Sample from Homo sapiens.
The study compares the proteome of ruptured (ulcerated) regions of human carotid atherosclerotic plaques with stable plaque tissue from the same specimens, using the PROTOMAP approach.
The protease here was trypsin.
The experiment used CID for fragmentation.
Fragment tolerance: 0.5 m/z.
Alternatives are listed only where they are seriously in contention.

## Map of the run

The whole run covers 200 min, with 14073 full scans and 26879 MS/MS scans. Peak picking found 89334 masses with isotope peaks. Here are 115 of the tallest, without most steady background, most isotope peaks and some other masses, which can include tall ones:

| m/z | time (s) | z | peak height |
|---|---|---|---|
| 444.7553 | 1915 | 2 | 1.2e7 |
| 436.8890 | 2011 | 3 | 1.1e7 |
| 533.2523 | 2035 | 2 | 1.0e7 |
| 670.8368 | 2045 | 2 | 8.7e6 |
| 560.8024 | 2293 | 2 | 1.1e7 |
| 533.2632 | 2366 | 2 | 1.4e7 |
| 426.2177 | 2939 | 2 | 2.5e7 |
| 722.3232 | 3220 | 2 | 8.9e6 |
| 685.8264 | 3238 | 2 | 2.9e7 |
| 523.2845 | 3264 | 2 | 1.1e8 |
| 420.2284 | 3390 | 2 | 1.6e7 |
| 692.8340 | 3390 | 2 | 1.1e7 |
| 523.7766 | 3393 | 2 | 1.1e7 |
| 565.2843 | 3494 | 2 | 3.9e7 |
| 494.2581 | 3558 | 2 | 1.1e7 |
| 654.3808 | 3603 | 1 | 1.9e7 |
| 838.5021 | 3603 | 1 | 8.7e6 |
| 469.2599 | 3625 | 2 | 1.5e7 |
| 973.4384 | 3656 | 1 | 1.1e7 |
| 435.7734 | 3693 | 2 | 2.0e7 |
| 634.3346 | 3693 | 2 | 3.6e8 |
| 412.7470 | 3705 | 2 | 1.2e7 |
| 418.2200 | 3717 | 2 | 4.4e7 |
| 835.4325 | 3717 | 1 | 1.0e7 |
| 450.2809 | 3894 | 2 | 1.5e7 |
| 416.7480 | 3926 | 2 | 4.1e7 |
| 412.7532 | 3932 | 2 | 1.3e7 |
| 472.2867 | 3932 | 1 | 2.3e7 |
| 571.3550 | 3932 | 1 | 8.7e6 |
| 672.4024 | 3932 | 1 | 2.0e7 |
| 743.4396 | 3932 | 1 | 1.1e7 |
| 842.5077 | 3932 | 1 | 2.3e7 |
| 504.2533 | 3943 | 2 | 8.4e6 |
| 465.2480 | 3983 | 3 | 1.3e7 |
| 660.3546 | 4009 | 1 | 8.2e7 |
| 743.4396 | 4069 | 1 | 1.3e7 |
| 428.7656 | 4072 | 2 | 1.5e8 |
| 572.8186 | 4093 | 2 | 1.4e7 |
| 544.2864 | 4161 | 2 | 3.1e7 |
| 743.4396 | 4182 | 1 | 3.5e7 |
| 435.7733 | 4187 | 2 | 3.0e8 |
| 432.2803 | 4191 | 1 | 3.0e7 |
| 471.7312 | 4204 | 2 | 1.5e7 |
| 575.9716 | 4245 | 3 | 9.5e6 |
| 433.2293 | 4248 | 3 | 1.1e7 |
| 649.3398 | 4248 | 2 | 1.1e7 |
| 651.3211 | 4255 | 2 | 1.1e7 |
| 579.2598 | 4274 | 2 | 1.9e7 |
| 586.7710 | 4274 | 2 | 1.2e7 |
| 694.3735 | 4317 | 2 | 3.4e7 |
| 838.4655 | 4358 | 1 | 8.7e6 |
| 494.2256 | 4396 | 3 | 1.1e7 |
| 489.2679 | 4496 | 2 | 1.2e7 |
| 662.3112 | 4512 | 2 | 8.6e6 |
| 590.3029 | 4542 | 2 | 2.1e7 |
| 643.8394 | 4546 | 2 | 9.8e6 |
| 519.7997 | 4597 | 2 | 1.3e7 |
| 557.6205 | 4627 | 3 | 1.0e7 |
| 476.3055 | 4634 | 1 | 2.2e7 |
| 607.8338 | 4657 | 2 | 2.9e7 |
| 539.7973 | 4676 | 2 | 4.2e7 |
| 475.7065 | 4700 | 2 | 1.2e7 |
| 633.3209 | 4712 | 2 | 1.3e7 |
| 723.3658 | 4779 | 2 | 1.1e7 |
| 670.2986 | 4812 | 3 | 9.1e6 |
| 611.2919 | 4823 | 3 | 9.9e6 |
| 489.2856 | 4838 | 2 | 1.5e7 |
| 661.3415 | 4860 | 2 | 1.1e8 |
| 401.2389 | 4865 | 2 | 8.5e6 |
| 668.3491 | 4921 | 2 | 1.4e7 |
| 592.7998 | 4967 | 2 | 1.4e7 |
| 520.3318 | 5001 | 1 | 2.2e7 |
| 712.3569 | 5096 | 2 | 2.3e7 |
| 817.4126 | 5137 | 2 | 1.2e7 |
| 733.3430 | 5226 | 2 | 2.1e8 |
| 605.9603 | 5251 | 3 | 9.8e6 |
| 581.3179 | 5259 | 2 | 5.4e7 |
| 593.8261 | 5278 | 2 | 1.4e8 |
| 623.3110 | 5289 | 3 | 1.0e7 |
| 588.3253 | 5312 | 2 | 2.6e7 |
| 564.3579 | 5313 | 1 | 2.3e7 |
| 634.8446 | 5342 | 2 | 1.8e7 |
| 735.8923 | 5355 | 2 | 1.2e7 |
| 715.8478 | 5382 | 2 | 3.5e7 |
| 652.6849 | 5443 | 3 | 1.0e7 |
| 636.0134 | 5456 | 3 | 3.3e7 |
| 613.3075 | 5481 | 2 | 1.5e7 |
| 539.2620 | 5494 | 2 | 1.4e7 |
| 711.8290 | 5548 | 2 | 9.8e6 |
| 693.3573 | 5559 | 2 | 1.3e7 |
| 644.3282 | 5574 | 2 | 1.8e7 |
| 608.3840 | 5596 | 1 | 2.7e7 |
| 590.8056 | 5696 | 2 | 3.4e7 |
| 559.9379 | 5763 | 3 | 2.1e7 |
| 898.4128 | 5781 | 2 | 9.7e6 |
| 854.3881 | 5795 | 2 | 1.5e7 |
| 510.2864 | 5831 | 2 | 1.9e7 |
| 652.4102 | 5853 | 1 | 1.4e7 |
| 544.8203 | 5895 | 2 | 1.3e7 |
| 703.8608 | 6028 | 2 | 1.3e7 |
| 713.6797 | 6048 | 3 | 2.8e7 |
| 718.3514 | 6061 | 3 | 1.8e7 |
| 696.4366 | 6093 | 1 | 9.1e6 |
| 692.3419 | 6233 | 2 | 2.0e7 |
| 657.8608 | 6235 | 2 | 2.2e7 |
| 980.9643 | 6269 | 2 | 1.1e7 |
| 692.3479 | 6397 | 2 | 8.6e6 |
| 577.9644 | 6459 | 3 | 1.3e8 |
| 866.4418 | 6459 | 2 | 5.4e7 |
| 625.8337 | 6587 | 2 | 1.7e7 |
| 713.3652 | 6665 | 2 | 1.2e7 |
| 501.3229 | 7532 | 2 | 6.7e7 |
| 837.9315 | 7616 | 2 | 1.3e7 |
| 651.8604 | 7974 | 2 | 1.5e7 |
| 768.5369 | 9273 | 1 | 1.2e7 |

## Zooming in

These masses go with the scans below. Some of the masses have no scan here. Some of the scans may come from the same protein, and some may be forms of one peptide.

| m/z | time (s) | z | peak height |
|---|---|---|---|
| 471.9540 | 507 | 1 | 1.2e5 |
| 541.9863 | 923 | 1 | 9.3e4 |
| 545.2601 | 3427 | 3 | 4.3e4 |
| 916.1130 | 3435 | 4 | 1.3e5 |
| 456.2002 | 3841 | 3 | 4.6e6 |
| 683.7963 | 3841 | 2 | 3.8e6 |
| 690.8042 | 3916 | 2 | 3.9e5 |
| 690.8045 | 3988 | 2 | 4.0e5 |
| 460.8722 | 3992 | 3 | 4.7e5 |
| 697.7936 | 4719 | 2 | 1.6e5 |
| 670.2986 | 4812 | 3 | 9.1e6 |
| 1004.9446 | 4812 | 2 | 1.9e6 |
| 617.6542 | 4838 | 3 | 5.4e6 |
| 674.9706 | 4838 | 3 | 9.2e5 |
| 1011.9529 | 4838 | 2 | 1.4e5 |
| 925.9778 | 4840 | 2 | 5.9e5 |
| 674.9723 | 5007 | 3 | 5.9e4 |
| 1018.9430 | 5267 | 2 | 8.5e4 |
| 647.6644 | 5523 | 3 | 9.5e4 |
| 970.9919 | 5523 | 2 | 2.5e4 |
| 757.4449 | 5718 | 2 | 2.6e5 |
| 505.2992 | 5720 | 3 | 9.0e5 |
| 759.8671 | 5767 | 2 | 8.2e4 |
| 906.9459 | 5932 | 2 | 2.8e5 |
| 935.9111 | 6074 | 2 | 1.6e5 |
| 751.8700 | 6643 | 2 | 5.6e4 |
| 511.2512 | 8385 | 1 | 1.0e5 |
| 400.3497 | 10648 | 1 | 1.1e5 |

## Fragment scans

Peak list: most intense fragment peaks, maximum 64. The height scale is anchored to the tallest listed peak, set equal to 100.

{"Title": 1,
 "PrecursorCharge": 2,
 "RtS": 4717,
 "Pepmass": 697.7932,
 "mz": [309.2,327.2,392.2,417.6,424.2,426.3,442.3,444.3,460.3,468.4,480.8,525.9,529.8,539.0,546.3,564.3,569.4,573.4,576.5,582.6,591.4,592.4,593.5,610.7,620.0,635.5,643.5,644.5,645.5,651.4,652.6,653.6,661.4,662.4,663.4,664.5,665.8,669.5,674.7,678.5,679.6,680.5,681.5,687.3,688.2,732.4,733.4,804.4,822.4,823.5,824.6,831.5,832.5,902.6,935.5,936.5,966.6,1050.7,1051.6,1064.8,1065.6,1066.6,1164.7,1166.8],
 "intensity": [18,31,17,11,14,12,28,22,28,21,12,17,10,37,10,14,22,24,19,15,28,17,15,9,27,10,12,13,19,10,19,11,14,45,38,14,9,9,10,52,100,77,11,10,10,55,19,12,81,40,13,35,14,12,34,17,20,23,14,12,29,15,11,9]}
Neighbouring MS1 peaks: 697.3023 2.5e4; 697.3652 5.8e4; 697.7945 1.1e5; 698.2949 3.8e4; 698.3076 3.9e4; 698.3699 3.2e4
Call: (fo)-GASTDIC(cam)AFC(cam)HK (0.80)
Source protein: Filamin-binding LIM protein 1 (FBLIM1, Q8WUP2), if the peptide is right
Fragment assignments: 327.2 (b(4)-H2O), 426.3 (y(3)-H2O), 442.3 (b(5)-H2O), 444.3 (y(3)), 460.3 (b(5)), 468.4 (y(7)^2), 525.9 (y(8)^2), 573.4 (b(6) or y(4)-H2O), 576.5 (y(9)^2), 591.4 (y(4)), 620.0 (y(10)^2), 662.4 (y(5)), 804.4 (b(8)), 822.4 (y(6)), 823.5 (y(6) iso1), 935.5 (y(7)), 936.5 (y(7) iso1), 1050.7 (y(8)), 1051.6 (y(8) iso1)

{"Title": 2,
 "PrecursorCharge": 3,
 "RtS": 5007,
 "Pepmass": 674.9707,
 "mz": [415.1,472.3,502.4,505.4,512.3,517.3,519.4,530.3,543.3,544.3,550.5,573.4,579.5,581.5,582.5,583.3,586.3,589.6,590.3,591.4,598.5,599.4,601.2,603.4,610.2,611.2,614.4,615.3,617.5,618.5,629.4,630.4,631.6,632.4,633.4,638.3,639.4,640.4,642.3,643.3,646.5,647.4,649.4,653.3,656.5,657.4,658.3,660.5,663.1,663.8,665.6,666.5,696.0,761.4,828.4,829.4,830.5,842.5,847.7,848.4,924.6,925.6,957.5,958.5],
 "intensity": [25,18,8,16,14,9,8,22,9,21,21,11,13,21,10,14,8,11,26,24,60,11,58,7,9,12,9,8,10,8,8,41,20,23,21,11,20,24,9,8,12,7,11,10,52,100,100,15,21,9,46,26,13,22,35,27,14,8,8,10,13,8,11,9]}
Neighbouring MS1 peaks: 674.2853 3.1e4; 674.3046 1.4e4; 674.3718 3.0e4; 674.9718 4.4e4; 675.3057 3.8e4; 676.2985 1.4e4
Call: DGRPLC(cam)EPC(pam)YQDTLER (0.40)
Source protein: Filamin-binding LIM protein 1 (FBLIM1, Q8WUP2), if the peptide is right
Fragment assignments: 598.5 (y(9)^2), 663.1 (y(10)^2), 696.0 (b(11)^2), 761.4 (y(6)), 828.4 (b(7)), 924.6 (y(7))

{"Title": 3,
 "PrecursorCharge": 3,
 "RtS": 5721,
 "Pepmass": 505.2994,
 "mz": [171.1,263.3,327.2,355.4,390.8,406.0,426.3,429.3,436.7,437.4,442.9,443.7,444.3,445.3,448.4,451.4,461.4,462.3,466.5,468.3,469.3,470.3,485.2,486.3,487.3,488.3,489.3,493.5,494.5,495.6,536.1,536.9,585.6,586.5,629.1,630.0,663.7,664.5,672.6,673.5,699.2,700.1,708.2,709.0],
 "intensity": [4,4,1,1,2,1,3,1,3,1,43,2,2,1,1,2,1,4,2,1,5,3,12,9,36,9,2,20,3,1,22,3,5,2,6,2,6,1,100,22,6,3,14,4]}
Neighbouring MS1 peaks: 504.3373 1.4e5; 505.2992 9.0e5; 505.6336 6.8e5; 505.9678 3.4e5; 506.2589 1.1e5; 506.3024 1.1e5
Call: VASSVFITLAPPRR (0.99)
Source protein: Filamin-binding LIM protein 1 (FBLIM1, Q8WUP2)
Fragment assignments: 171.1 (b(2)), 263.3 (y(4)^2), 426.3 (b(5)-H2O), 442.9 (y(12)-H2O^3), 444.3 (b(5)), 462.3 (y(8)^2), 536.1 (y(9)^2), 585.6 (y(10)^2), 629.1 (y(11)^2), 672.6 (y(12)^2), 708.2 (y(13)^2)

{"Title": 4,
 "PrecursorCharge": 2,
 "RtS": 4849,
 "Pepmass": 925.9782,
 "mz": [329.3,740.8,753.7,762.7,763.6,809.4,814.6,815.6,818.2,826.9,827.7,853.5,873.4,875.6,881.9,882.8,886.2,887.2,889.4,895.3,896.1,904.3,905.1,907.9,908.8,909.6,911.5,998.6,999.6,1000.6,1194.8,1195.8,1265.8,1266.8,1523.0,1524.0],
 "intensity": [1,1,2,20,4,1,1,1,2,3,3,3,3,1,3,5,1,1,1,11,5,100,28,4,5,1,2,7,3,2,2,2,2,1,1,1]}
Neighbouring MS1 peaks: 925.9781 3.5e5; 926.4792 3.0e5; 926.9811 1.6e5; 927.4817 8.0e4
Call: TPEAGLAGRPSPWTTPGR (0.90)
Source protein: Filamin-binding LIM protein 1 (FBLIM1, Q8WUP2)
Fragment assignments: 762.7 (y(15)^2), 826.9 (y(16)^2), 853.5 (b(9)), 998.6 (y(9)), 999.6 (y(9) iso1)

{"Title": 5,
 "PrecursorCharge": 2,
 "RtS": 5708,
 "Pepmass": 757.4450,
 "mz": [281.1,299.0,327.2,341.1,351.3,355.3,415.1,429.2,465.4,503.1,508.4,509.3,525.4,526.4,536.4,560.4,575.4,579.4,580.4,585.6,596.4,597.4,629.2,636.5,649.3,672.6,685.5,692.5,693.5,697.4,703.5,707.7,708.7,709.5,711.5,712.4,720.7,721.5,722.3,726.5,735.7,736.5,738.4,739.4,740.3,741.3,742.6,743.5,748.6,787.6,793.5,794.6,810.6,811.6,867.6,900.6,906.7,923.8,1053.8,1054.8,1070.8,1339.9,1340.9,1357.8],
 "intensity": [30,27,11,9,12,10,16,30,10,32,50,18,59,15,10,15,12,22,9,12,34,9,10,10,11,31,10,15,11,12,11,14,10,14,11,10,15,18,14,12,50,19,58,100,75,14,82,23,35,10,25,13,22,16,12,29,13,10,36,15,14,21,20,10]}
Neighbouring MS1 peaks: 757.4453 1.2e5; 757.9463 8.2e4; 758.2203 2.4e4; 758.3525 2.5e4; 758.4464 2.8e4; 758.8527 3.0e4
Same neutral mass as scan 3, at another charge and at about the same time. The peaks in common include that scan's y(10)^2, y(11)^2 and y(12)^2.
Call: VASSVFITLAPPRR (0.99)
Source protein: Filamin-binding LIM protein 1 (FBLIM1, Q8WUP2)
Fragment assignments: 327.2 (b(4)-H2O), 508.4 (y(4)-NH3), 509.3 (y(4)-NH3 iso1), 525.4 (y(4)), 526.4 (y(4) iso1), 579.4 (y(5)-NH3), 580.4 (y(5)-NH3 iso1), 585.6 (y(10)^2), 596.4 (y(5)), 597.4 (y(5) iso1), 629.2 (y(11)^2), 672.6 (y(12)^2), 692.5 (y(6)-NH3), 709.5 (y(6)), 748.6 (prec-H2O^2), 787.6 (b(8)-H2O), 793.5 (y(7)-NH3), 794.6 (y(7)-NH3 iso1), 810.6 (y(7)), 900.6 (b(9)-H2O), 906.7 (y(8)-NH3), 923.8 (y(8)), 1070.8 (y(9)), 1339.9 (b(13)), 1340.9 (b(13) iso1)

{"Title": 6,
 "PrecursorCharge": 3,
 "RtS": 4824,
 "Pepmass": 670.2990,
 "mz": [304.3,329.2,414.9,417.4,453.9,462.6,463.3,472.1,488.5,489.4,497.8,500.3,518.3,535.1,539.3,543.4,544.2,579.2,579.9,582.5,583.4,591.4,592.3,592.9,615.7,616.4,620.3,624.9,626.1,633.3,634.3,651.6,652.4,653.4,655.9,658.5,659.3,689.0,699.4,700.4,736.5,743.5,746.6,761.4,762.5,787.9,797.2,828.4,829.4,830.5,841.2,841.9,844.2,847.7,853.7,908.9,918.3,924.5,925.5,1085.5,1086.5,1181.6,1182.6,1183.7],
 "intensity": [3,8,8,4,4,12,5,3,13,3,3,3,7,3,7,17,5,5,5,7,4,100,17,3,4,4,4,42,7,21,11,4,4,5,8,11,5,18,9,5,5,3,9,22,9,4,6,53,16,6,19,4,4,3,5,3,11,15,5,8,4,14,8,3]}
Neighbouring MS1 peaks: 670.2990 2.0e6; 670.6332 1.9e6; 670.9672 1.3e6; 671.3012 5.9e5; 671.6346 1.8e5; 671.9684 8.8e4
Call: DGRPLC(cam)EPC(cam)YQDTLER (0.99)
Source protein: Filamin-binding LIM protein 1 (FBLIM1, Q8WUP2)
Fragment assignments: 304.3 (y(2)), 329.2 (b(3)), 414.9 (b(7)^2), 417.4 (y(3)), 500.3 (y(4)-H2O), 518.3 (y(4)), 539.3 (b(5)), 543.4 (b(9)^2), 591.4 (y(9)^2), 624.9 (b(10)^2), 633.3 (y(5)), 634.3 (y(5) iso1), 655.9 (y(10)^2), 689.0 (b(11)^2), 699.4 (b(6)), 700.4 (b(6) iso1), 743.5 (y(6)-H2O), 746.6 (b(12)^2), 761.4 (y(6)), 762.5 (y(6) iso1), 828.4 (b(7)), 829.4 (b(7) iso1), 841.2 (y(13)^2), 918.3 (b(15)^2), 924.5 (y(7)), 1085.5 (b(9)), 1086.5 (b(9) iso1), 1181.6 (y(9)), 1182.6 (y(9) iso1)

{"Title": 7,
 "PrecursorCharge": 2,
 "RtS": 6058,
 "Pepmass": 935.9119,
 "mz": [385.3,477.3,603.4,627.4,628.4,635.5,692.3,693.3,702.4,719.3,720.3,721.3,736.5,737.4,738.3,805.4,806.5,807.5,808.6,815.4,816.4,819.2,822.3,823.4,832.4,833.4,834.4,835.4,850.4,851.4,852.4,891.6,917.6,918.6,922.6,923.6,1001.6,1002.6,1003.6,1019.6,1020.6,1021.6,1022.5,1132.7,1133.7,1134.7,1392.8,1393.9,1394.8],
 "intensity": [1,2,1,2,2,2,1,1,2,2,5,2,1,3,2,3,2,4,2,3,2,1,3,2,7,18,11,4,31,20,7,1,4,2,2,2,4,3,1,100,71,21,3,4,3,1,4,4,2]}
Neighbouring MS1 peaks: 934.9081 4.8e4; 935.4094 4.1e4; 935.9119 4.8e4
Call: GGYDKDGRGPMTGSSGGDR at M+1 (0.70)
Source protein: TATA-binding protein-associated factor 2N (TAF15, Q92804), if the peptide is right
Fragment assignments: 719.3 (y(8)-NH3), 832.4 (b(8)-NH3), 850.4 (y(9)-NH3), 851.4 (y(9)-NH3 iso1)

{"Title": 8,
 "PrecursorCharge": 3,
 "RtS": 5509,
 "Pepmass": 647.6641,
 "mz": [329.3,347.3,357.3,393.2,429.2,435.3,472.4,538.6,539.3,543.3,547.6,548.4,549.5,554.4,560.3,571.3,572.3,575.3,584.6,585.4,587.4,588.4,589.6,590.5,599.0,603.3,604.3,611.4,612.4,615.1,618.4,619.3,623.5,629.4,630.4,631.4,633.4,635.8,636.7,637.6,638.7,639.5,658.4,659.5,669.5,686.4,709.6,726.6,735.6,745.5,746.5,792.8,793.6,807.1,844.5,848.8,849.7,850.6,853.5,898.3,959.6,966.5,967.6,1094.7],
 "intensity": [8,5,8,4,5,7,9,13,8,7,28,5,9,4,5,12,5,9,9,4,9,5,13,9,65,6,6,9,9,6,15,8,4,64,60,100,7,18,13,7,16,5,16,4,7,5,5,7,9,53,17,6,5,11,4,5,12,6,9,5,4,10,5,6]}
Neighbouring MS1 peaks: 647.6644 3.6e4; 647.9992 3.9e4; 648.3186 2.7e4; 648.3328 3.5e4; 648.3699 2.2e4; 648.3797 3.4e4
Call: KLSPQDPSEDVSSVDPLK (0.99)
Source protein: HCLS1-binding protein 3 (HS1BP3, Q53T59)
Fragment assignments: 329.3 (b(3)), 357.3 (y(3)), 472.4 (y(4)), 549.5 (b(10)^2), 554.4 (b(5)), 571.3 (y(5)), 572.3 (y(5) iso1), 599.0 (b(11)^2), 658.4 (y(6)), 659.5 (y(6) iso1), 669.5 (b(6)), 735.6 (b(14)^2), 745.5 (y(7)), 746.5 (y(7) iso1), 792.8 (b(15)^2), 807.1 (y(15)^2), 844.5 (y(8)), 853.5 (b(8)), 959.6 (y(9))

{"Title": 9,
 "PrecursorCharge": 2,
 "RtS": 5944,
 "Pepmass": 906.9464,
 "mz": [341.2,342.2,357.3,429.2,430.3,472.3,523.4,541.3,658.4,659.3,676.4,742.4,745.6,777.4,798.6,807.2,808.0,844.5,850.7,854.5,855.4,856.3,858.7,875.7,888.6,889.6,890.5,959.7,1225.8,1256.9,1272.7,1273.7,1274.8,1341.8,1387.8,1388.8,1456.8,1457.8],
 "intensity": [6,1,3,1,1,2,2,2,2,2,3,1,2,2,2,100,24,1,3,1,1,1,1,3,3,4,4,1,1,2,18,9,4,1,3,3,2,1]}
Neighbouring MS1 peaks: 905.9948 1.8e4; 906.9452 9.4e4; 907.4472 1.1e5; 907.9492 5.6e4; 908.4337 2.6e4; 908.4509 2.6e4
Against scan 8, the neutral mass is about 128.09 Da lighter. Recurring here: scan 8's y(3), y(4), y(6) and y(15)^2. Moved by the same mass: scan 8's b(6) to 541.3 (b(5) here).
Call: LSPQDPSEDVSSVDPLK (0.99)
Source protein: HCLS1-binding protein 3 (HS1BP3, Q53T59)
Fragment assignments: 357.3 (y(3)), 472.3 (y(4)), 541.3 (b(5)), 658.4 (y(6)), 807.2 (y(15)^2), 850.7 (y(16)^2), 854.5 (b(8)), 1272.7 (y(12)), 1273.7 (y(12) iso1), 1387.8 (y(13)), 1388.8 (y(13) iso1), 1456.8 (b(14)), 1457.8 (b(14) iso1)

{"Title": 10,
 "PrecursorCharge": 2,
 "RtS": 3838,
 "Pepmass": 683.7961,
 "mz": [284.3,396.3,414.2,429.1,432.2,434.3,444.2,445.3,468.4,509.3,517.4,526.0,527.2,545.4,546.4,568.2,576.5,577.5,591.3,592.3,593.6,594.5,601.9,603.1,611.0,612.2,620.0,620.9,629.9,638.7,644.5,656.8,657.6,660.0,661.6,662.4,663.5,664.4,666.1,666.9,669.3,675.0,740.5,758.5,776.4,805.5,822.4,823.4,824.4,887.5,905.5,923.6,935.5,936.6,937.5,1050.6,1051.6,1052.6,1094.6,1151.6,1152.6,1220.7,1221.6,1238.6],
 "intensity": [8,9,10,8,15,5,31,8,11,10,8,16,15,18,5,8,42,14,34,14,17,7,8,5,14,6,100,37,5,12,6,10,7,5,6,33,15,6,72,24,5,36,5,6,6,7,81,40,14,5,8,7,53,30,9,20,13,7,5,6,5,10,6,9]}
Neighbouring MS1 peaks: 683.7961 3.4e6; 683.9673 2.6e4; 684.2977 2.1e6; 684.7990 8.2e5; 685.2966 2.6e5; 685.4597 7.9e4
Call: GASTDIC(cam)AFC(cam)HK (0.99)
Source protein: Filamin-binding LIM protein 1 (FBLIM1, Q8WUP2)
Fragment assignments: 284.3 (y(2)), 414.2 (b(5)-H2O), 432.2 (b(5)), 444.2 (y(3)), 445.3 (y(3) iso1), 468.4 (y(7)^2), 526.0 (y(8)^2), 545.4 (b(6)), 546.4 (b(6) iso1), 576.5 (y(9)^2), 591.3 (y(4)), 592.3 (y(4) iso1), 611.0 (b(11)^2 or y(10)-H2O^2), 620.0 (y(10)^2), 662.4 (y(5)), 663.5 (y(5) iso1), 675.0 (prec-H2O^2), 758.5 (b(8)-H2O), 776.4 (b(8)), 805.5 (y(6)-NH3), 822.4 (y(6)), 823.4 (y(6) iso1), 905.5 (b(9)-H2O), 923.6 (b(9)), 935.5 (y(7)), 936.6 (y(7) iso1), 1050.6 (y(8)), 1051.6 (y(8) iso1), 1151.6 (y(9)), 1152.6 (y(9) iso1), 1220.7 (b(11) or y(10)-H2O), 1238.6 (y(10))

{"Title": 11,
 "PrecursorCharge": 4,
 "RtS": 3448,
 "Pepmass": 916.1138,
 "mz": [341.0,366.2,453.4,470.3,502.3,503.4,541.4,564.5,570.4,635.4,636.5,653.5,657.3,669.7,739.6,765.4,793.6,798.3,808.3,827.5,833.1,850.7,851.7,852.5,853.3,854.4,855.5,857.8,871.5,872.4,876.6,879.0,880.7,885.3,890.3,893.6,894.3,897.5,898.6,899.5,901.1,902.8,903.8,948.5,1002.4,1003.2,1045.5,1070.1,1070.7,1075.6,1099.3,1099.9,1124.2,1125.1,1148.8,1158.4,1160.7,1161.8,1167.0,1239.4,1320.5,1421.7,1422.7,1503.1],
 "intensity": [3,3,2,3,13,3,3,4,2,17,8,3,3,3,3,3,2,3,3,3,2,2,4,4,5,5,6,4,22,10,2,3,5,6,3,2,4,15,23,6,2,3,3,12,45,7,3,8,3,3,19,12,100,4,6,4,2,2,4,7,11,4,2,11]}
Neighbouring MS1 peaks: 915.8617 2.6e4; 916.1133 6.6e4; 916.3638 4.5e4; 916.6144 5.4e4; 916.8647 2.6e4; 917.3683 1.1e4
Call: no peptide assigned

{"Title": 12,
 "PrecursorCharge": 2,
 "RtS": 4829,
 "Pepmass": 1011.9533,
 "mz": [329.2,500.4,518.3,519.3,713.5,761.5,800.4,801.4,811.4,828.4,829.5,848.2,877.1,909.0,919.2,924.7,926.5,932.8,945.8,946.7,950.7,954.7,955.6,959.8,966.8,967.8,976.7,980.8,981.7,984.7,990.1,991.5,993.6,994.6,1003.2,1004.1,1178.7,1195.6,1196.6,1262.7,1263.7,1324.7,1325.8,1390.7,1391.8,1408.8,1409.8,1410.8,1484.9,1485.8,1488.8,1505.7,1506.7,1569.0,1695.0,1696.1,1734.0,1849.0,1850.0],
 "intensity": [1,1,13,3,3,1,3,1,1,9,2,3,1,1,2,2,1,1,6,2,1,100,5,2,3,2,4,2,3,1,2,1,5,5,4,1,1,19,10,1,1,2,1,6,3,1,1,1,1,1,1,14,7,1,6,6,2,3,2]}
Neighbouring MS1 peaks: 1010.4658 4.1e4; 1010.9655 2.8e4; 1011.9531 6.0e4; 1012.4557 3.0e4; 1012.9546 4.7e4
Relative to scan 6, the neutral mass is about 14.02 Da heavier. Shared peaks include scan 6's b(7), y(4) and y(6). Shifted by that mass, divided by the ion's charge: that scan's y(9) to 1195.6, y(13)^2 to 848.2.
Call: DGRPLC(cam)EPC(pam)YQDTLER (0.70)
Source protein: Filamin-binding LIM protein 1 (FBLIM1, Q8WUP2), if the peptide is right
Fragment assignments: 518.3 (y(4)), 519.3 (y(4) iso1), 761.5 (y(6)), 800.4 (a(7)), 828.4 (b(7)), 829.5 (b(7) iso1), 848.2 (y(13)^2), 945.8 (y(15)-H2O^2), 954.7 (y(15)^2), 1003.2 (prec-H2O^2), 1195.6 (y(9)), 1196.6 (y(9) iso1), 1262.7 (b(10)), 1263.7 (b(10) iso1), 1324.7 (y(10)), 1325.8 (y(10) iso1), 1390.7 (b(11)), 1391.8 (b(11) iso1), 1505.7 (b(12)), 1506.7 (b(12) iso1), 1695.0 (y(13)), 1696.1 (y(13) iso1), 1849.0 (b(15)), 1850.0 (b(15) iso1)

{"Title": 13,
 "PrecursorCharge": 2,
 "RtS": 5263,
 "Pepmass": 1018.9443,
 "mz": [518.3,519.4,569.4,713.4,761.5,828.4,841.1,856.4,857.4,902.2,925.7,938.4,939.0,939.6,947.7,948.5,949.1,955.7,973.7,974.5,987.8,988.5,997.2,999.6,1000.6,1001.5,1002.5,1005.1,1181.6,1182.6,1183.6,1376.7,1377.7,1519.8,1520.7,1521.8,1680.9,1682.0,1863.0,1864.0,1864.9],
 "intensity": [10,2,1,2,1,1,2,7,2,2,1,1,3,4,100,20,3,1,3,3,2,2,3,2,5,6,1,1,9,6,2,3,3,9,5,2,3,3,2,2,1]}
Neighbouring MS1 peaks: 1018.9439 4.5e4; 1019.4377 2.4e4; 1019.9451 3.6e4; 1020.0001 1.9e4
Call: (fo)-DGRPLC(cam)EPC(cam)YQDTLER (0.40)
Source protein: Filamin-binding LIM protein 1 (FBLIM1, Q8WUP2), if the peptide is right
Fragment assignments: 518.3 (y(4)), 519.4 (y(4) iso1), 761.5 (y(6)), 856.4 (b(7)), 857.4 (b(7) iso1), 947.7 (y(15)^2), 1181.6 (y(9)), 1182.6 (y(9) iso1), 1376.7 (a(11)), 1519.8 (b(12)), 1520.7 (b(12) iso1), 1680.9 (y(13)), 1682.0 (y(13) iso1)

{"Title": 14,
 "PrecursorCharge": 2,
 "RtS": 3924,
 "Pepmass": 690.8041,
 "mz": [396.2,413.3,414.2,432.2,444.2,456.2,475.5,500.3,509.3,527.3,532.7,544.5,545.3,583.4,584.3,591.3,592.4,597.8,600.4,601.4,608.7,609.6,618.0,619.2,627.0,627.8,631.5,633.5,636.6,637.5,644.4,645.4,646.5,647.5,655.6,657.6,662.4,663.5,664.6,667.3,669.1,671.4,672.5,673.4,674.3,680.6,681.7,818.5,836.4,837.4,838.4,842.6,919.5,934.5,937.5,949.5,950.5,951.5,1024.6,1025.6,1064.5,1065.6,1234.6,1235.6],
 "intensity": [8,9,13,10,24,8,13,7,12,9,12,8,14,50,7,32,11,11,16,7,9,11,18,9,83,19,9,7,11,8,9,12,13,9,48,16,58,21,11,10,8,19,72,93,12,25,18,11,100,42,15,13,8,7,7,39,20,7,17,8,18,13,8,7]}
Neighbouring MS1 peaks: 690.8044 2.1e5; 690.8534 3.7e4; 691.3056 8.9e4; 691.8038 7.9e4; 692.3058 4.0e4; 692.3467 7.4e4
Compared with scan 10, this peptide measures about 14.02 Da heavier. Recurring here: that scan's b(5), b(6), y(3), y(4) and y(5). Moved by the same mass, divided by the ion's charge: that scan's b(9) to 937.5, y(6) to 836.4, y(7) to 949.5, y(7)^2 to 475.5, y(8) to 1064.5.
Call: GASTDIC(pam)AFC(cam)HK (0.75)
Source protein: Filamin-binding LIM protein 1 (FBLIM1, Q8WUP2), if the peptide is right
Fragment assignments: 414.2 (b(5)-H2O), 432.2 (b(5)), 444.2 (y(3)), 475.5 (y(7)^2), 527.3 (b(6)-H2O), 532.7 (y(8)^2), 545.3 (b(6)), 583.4 (y(9)^2), 591.3 (y(4)), 592.4 (y(4) iso1), 618.0 (b(11)^2 or y(10)-H2O^2), 627.0 (y(10)^2), 644.4 (y(5)-H2O), 662.4 (y(5)), 663.5 (y(5) iso1), 836.4 (y(6)), 837.4 (y(6) iso1), 919.5 (b(9)-H2O), 937.5 (b(9)), 949.5 (y(7)), 950.5 (y(7) iso1), 1064.5 (y(8)), 1065.6 (y(8) iso1)

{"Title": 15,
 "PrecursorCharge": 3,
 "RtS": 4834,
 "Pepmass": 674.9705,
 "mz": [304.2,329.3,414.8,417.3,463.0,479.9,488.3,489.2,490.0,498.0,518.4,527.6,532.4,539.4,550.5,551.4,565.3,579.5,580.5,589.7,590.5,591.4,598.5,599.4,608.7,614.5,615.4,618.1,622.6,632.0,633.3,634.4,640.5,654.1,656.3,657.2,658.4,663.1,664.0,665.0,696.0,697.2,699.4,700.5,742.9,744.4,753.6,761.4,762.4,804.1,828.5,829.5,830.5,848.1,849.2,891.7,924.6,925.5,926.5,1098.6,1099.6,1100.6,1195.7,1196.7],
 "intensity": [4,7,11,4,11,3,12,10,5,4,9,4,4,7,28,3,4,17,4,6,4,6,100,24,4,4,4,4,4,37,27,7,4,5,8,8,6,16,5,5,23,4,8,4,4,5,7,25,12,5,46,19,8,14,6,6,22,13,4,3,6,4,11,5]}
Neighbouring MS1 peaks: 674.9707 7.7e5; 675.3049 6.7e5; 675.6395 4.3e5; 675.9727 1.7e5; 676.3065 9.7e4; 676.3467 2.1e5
Against scan 6, this peptide measures about 14.01 Da heavier. The peaks in common include that scan's b(7), b(7)^2, y(2), y(3), y(4), y(5), y(6) and y(7). Moved by the same mass, divided by the ion's charge: scan 6's b(9) to 1099.6, b(9)^2 to 550.5, b(10)^2 to 632.0, b(11)^2 to 696.0, b(12)^2 to 753.6.
Call: DGRPLC(cam)EPC(pam)YQDTLER (0.90)
Source protein: Filamin-binding LIM protein 1 (FBLIM1, Q8WUP2)
Fragment assignments: 304.2 (y(2)), 329.3 (b(3)), 414.8 (b(7)^2), 417.3 (y(3)), 463.0 (y(7)^2 or b(8)^2), 518.4 (y(4)), 539.4 (b(5)), 550.5 (b(9)^2), 598.5 (y(9)^2), 632.0 (b(10)^2), 633.3 (y(5)), 634.4 (y(5) iso1), 663.1 (y(10)^2), 696.0 (b(11)^2), 699.4 (b(6)), 700.5 (b(6) iso1), 742.9 (y(11)^2), 753.6 (b(12)^2), 761.4 (y(6)), 762.4 (y(6) iso1), 804.1 (b(13)^2), 828.5 (b(7)), 829.5 (b(7) iso1), 848.1 (y(13)^2), 924.6 (y(7)), 1098.6 (y(8)), 1099.6 (b(9)), 1100.6 (b(9) iso1), 1195.7 (y(9)), 1196.7 (y(9) iso1)

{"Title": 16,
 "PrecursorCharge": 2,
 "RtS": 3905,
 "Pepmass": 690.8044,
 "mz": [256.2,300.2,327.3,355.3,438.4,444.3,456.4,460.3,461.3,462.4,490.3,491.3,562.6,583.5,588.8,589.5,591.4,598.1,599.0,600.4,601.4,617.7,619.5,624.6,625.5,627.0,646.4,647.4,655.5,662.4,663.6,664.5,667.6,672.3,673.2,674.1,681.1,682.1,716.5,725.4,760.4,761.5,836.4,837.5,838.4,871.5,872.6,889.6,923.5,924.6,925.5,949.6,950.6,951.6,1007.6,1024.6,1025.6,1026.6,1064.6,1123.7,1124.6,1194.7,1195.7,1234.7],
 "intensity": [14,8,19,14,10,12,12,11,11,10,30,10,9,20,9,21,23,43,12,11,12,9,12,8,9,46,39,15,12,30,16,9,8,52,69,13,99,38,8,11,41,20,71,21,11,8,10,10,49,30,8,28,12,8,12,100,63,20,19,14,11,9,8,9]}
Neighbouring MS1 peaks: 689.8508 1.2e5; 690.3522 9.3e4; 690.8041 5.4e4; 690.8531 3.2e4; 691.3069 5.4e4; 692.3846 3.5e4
Relative to scan 10, this peptide measures about 14.02 Da heavier. The peaks in common include that scan's y(3), y(4) and y(5). Moved by the same mass, divided by the ion's charge: scan 10's y(6) to 836.4, y(7) to 949.6, y(8) to 1064.6, y(9)^2 to 583.5, y(10)^2 to 627.0.
Call: GASTDIC(pam)AFC(cam)HK (0.70)
Source protein: Filamin-binding LIM protein 1 (FBLIM1, Q8WUP2), if the peptide is right
Fragment assignments: 300.2 (b(4)-NH3), 444.3 (y(3)), 583.5 (y(9)^2), 591.4 (y(4)), 627.0 (y(10)^2), 662.4 (y(5)), 663.6 (y(5) iso1), 836.4 (y(6)), 837.5 (y(6) iso1), 949.6 (y(7)), 950.6 (y(7) iso1), 1064.6 (y(8)), 1234.7 (b(11) or y(10)-H2O)

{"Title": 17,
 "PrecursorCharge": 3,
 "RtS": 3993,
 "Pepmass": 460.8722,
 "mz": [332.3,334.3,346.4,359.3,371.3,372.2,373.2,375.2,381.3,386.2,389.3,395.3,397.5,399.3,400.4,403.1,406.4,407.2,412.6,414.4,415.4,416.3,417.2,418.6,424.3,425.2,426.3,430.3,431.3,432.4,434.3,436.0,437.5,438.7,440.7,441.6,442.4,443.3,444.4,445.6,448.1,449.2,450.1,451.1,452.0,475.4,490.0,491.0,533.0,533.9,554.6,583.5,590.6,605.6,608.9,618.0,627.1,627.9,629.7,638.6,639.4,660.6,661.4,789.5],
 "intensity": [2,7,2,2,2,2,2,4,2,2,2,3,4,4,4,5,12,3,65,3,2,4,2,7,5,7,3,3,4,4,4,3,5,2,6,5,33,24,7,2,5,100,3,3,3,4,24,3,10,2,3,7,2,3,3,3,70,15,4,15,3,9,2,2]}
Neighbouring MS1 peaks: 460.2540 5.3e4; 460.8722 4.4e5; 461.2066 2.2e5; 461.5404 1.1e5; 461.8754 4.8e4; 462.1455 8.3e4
Call: GASTDIC(pam)AFC(cam)HK (0.65)
Source protein: Filamin-binding LIM protein 1 (FBLIM1, Q8WUP2), if the peptide is right
Fragment assignments: 533.0 (y(8)^2), 627.1 (y(10)^2)

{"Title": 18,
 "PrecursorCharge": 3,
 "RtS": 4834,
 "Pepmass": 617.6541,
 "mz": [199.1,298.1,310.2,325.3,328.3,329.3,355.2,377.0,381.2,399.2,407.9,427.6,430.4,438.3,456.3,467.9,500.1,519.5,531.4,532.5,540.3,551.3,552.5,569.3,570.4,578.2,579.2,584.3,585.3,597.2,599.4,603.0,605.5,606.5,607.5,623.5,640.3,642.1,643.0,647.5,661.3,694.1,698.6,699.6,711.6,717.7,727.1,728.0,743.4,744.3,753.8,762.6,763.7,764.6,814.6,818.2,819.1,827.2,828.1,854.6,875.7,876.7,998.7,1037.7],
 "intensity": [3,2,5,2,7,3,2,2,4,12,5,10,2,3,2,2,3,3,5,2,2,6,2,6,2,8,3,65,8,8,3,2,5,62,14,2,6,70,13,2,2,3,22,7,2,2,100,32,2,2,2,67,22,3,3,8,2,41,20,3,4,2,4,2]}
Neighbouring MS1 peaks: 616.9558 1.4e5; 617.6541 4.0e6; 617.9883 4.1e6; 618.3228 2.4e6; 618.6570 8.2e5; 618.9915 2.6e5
Same neutral mass as scan 4, in a different charge state and at about the same time. The peaks in common include scan 4's y(9), y(15)^2 and y(16)^2.
Call: TPEAGLAGRPSPWTTPGR (0.99)
Source protein: Filamin-binding LIM protein 1 (FBLIM1, Q8WUP2)
Fragment assignments: 199.1 (b(2)), 310.2 (b(3)-H2O), 328.3 (b(3)), 381.2 (b(4)-H2O), 399.2 (b(4)), 427.6 (b(9)^2), 430.4 (y(4)), 438.3 (b(5)-H2O), 456.3 (b(5)), 500.1 (y(9)^2), 519.5 (b(11)^2), 531.4 (y(5)), 532.5 (y(5) iso1), 551.3 (b(6)-H2O), 552.5 (b(6)-H2O iso1), 569.3 (b(6)), 570.4 (b(6) iso1), 584.3 (y(17)^3), 597.2 (y(11)-H2O^2), 606.5 (y(11)^2), 640.3 (b(7)), 642.1 (y(12)^2), 698.6 (y(13)^2), 711.6 (b(14)^2), 727.1 (y(14)^2), 762.6 (y(15)^2), 814.6 (y(7)), 818.2 (y(16)-H2O^2), 827.2 (y(16)^2), 875.7 (y(17)^2), 998.7 (y(9))

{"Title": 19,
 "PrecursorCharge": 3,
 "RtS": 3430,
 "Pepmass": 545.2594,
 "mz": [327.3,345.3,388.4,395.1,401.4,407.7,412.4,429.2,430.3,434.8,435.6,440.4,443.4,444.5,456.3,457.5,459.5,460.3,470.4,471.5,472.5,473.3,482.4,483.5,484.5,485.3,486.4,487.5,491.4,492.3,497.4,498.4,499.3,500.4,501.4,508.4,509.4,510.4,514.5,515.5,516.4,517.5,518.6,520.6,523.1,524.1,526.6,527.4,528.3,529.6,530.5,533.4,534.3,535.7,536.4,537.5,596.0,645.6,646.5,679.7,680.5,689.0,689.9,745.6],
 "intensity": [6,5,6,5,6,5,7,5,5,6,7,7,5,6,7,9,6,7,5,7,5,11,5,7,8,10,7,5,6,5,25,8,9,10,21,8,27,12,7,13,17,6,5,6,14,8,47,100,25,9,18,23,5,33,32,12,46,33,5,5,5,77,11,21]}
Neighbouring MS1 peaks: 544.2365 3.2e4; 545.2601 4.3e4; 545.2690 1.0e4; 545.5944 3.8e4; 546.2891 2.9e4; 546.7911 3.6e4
Call: GSLSVGDKDHMC(pam)SVK (0.40)
Source protein: Prostacyclin synthase (PTGIS, Q16647), if the peptide is right
Fragment assignments: 345.3 (b(4)), 473.3 (a(6)), 497.4 (y(13)^3), 526.6 (y(14)^3), 596.0 (y(10)^2), 645.6 (y(11)^2), 689.0 (y(12)^2), 745.6 (y(13)^2)

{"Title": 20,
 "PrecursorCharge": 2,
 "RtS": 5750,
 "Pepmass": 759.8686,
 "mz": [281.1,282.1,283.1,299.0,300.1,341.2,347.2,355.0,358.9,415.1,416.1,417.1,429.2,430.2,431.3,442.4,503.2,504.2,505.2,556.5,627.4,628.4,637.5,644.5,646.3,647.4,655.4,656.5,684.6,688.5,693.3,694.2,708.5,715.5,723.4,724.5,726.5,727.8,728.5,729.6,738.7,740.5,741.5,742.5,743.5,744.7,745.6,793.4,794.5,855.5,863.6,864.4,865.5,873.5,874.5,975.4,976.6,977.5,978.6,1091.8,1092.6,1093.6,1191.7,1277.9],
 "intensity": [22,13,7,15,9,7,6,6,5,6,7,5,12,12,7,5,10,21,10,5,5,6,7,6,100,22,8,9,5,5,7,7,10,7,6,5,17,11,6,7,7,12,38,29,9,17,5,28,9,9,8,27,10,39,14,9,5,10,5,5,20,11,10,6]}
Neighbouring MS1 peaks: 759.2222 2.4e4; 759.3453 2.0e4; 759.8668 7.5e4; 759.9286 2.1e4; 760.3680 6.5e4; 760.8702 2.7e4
Call: EVVVDLAM(ox)PMADGR (0.99)
Source protein: Prostacyclin synthase (PTGIS, Q16647)
Fragment assignments: 347.2 (y(3)), 627.4 (a(6)), 628.4 (y(6)-H2O), 637.5 (b(6)-H2O), 646.3 (y(6)), 647.4 (y(6) iso1), 655.4 (b(6)), 708.5 (b(7)-H2O), 726.5 (b(7)), 793.4 (y(7)), 794.5 (y(7) iso1), 855.5 (b(8)-H2O), 864.4 (y(8)), 865.5 (y(8) iso1), 873.5 (b(8)), 874.5 (b(8) iso1), 977.5 (y(9)), 978.6 (y(9) iso1), 1092.6 (y(10)), 1093.6 (y(10) iso1), 1191.7 (y(11))

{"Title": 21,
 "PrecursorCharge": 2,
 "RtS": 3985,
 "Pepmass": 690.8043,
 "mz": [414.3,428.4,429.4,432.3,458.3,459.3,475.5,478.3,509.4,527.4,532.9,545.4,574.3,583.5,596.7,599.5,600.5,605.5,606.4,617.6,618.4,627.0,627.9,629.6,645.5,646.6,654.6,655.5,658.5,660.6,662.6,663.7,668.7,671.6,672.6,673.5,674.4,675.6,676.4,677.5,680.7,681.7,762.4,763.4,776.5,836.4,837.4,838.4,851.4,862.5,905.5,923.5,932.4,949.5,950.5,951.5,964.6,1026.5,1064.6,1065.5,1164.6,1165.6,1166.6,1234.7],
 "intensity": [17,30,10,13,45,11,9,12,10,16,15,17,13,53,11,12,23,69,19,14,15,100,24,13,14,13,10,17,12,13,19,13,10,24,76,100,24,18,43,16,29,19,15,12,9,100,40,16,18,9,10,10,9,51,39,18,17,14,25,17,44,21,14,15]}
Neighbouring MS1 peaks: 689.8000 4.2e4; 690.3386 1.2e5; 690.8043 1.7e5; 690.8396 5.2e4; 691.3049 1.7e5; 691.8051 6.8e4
Relative to scan 10, the neutral mass is about 14.02 Da heavier. Shared peaks include that scan's b(5), b(6), b(8) and b(9). Shifted by that mass: scan 10's y(3) to 458.3, y(4) to 605.5, y(5) to 676.4, y(6) to 836.4, y(7) to 949.5.
Call: GASTDIC(cam)AFC(pam)HK (0.70)
Source protein: Filamin-binding LIM protein 1 (FBLIM1, Q8WUP2), if the peptide is right
Fragment assignments: 414.3 (b(5)-H2O), 432.3 (b(5)), 458.3 (y(3)), 459.3 (y(3) iso1), 475.5 (y(7)^2), 527.4 (b(6)-H2O), 532.9 (y(8)^2), 545.4 (b(6)), 583.5 (y(9)^2), 605.5 (y(4)), 606.4 (y(4) iso1), 627.0 (y(10)^2), 676.4 (y(5)), 677.5 (y(5) iso1), 776.5 (b(8)), 836.4 (y(6)), 837.4 (y(6) iso1), 905.5 (b(9)-H2O), 923.5 (b(9)), 949.5 (y(7)), 950.5 (y(7) iso1), 1064.6 (y(8)), 1065.5 (y(8) iso1), 1165.6 (y(9)), 1166.6 (y(9) iso1)

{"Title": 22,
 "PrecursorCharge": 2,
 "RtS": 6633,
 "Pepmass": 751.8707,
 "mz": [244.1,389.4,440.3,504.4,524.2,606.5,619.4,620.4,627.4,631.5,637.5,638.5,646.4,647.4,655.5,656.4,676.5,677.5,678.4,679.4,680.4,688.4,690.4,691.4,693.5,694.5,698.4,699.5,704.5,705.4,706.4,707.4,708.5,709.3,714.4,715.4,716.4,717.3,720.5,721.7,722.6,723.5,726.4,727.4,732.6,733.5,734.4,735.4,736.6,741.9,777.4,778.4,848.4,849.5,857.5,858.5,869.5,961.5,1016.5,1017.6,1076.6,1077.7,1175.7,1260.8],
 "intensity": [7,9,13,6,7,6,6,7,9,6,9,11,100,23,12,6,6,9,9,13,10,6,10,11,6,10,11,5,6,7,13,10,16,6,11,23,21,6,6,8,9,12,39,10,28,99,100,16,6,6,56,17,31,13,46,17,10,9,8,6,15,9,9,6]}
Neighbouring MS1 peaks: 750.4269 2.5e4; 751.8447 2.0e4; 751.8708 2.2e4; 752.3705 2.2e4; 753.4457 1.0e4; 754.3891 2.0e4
Relative to scan 20, the neutral mass is about 16.00 Da lighter. Shared peaks include scan 20's b(6), b(7) and y(6). Shifted by that mass: scan 20's b(8) to 857.5, y(7) to 777.4, y(8) to 848.4, y(9) to 961.5, y(10) to 1076.6.
Call: EVVVDLAMPMADGR (0.99)
Source protein: Prostacyclin synthase (PTGIS, Q16647)
Fragment assignments: 389.4 (y(7)^2), 524.2 (b(5)-H2O), 627.4 (a(6)), 646.4 (y(6)), 647.4 (y(6) iso1), 655.5 (b(6)), 656.4 (b(6) iso1), 698.4 (a(7)), 708.5 (b(7)-H2O), 709.3 (b(7)-H2O iso1), 726.4 (b(7)), 727.4 (b(7) iso1), 777.4 (y(7)), 778.4 (y(7) iso1), 848.4 (y(8)), 849.5 (y(8) iso1), 857.5 (b(8)), 858.5 (b(8) iso1), 961.5 (y(9)), 1076.6 (y(10)), 1077.7 (y(10) iso1), 1175.7 (y(11))

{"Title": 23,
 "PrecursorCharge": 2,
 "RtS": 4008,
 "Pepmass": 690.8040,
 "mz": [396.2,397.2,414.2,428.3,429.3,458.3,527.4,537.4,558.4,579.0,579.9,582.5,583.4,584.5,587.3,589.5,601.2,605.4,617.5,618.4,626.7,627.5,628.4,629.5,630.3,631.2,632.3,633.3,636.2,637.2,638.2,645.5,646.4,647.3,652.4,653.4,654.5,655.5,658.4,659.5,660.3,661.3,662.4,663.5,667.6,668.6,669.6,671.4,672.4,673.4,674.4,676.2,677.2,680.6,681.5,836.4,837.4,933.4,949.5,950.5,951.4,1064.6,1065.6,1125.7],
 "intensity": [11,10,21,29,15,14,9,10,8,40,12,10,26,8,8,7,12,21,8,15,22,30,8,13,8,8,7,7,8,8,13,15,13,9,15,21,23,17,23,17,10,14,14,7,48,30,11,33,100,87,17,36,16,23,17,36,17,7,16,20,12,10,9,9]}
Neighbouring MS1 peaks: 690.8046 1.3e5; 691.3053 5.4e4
Against scan 10, the neutral mass is about 14.02 Da heavier. Shifted by that mass: scan 10's y(3) to 458.3, y(4) to 605.4, y(5) to 676.2, y(6) to 836.4, y(7) to 949.5.
Call: GASTDIC(cam)AFC(pam)HK (0.70)
Source protein: Filamin-binding LIM protein 1 (FBLIM1, Q8WUP2), if the peptide is right
Fragment assignments: 414.2 (b(5)-H2O), 458.3 (y(3)), 527.4 (b(6)-H2O), 583.4 (y(9)^2), 587.3 (y(4)-H2O), 605.4 (y(4)), 658.4 (y(5)-H2O), 676.2 (y(5)), 677.2 (y(5) iso1), 836.4 (y(6)), 837.4 (y(6) iso1), 949.5 (y(7)), 1064.6 (y(8))

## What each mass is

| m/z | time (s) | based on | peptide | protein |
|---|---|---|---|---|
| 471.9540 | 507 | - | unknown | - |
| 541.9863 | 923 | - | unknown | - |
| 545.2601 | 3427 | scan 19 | GSLSVGDKDHMC(pam)SVK (only a guess) | PTGIS, if the peptide is right |
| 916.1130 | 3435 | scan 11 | unknown | - |
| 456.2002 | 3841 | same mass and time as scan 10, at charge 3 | GASTDIC(cam)AFC(cam)HK | FBLIM1 |
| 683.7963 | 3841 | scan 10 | GASTDIC(cam)AFC(cam)HK | FBLIM1 |
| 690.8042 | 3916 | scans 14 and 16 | GASTDIC(pam)AFC(cam)HK (uncertain) | FBLIM1, if the peptide is right |
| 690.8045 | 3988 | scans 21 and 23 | GASTDIC(cam)AFC(pam)HK (uncertain) | FBLIM1, if the peptide is right |
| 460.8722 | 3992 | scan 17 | GASTDIC(pam)AFC(cam)HK (uncertain) | FBLIM1, if the peptide is right |
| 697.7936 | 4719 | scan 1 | (fo)-GASTDIC(cam)AFC(cam)HK (uncertain) | FBLIM1, if the peptide is right |
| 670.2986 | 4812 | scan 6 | DGRPLC(cam)EPC(cam)YQDTLER | FBLIM1 |
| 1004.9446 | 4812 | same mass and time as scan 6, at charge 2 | DGRPLC(cam)EPC(cam)YQDTLER | FBLIM1 |
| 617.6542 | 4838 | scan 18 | TPEAGLAGRPSPWTTPGR | FBLIM1 |
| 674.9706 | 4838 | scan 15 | DGRPLC(cam)EPC(pam)YQDTLER | FBLIM1 |
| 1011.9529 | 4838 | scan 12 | DGRPLC(cam)EPC(pam)YQDTLER (uncertain) | FBLIM1, if the peptide is right |
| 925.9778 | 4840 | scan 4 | TPEAGLAGRPSPWTTPGR | FBLIM1 |
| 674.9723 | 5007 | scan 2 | DGRPLC(cam)EPC(pam)YQDTLER (only a guess) | FBLIM1, if the peptide is right |
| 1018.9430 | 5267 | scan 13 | (fo)-DGRPLC(cam)EPC(cam)YQDTLER (only a guess) | FBLIM1, if the peptide is right |
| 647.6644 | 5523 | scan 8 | KLSPQDPSEDVSSVDPLK | HS1BP3 |
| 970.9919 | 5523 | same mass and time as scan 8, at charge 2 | KLSPQDPSEDVSSVDPLK | HS1BP3 |
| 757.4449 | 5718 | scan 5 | VASSVFITLAPPRR | FBLIM1 |
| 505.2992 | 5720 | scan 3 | VASSVFITLAPPRR | FBLIM1 |
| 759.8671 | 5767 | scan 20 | EVVVDLAM(ox)PMADGR | PTGIS |
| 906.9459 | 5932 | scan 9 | LSPQDPSEDVSSVDPLK | HS1BP3 |
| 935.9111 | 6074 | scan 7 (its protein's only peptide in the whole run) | GGYDKDGRGPMTGSSGGDR at M+1 (uncertain) | TAF15, if the peptide is right (rests on one peptide) |
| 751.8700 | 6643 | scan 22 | EVVVDLAMPMADGR | PTGIS |
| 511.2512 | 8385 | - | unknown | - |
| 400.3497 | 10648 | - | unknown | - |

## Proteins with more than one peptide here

- Scans 3, 4, 5, 6, 10, 15 and 18: 4 peptides of Filamin-binding LIM protein 1 (FBLIM1, Q8WUP2). These scans cover residues 9-22, 51-68, 177-188 and 227-242 of its 373 residues. Scans 1, 2, 12, 13, 14, 16, 17, 21 and 23 may belong here too.
- Scans 8 and 9: 2 peptides of HCLS1-binding protein 3 (HS1BP3, Q53T59). These scans cover residues 247-264 of its 392 residues.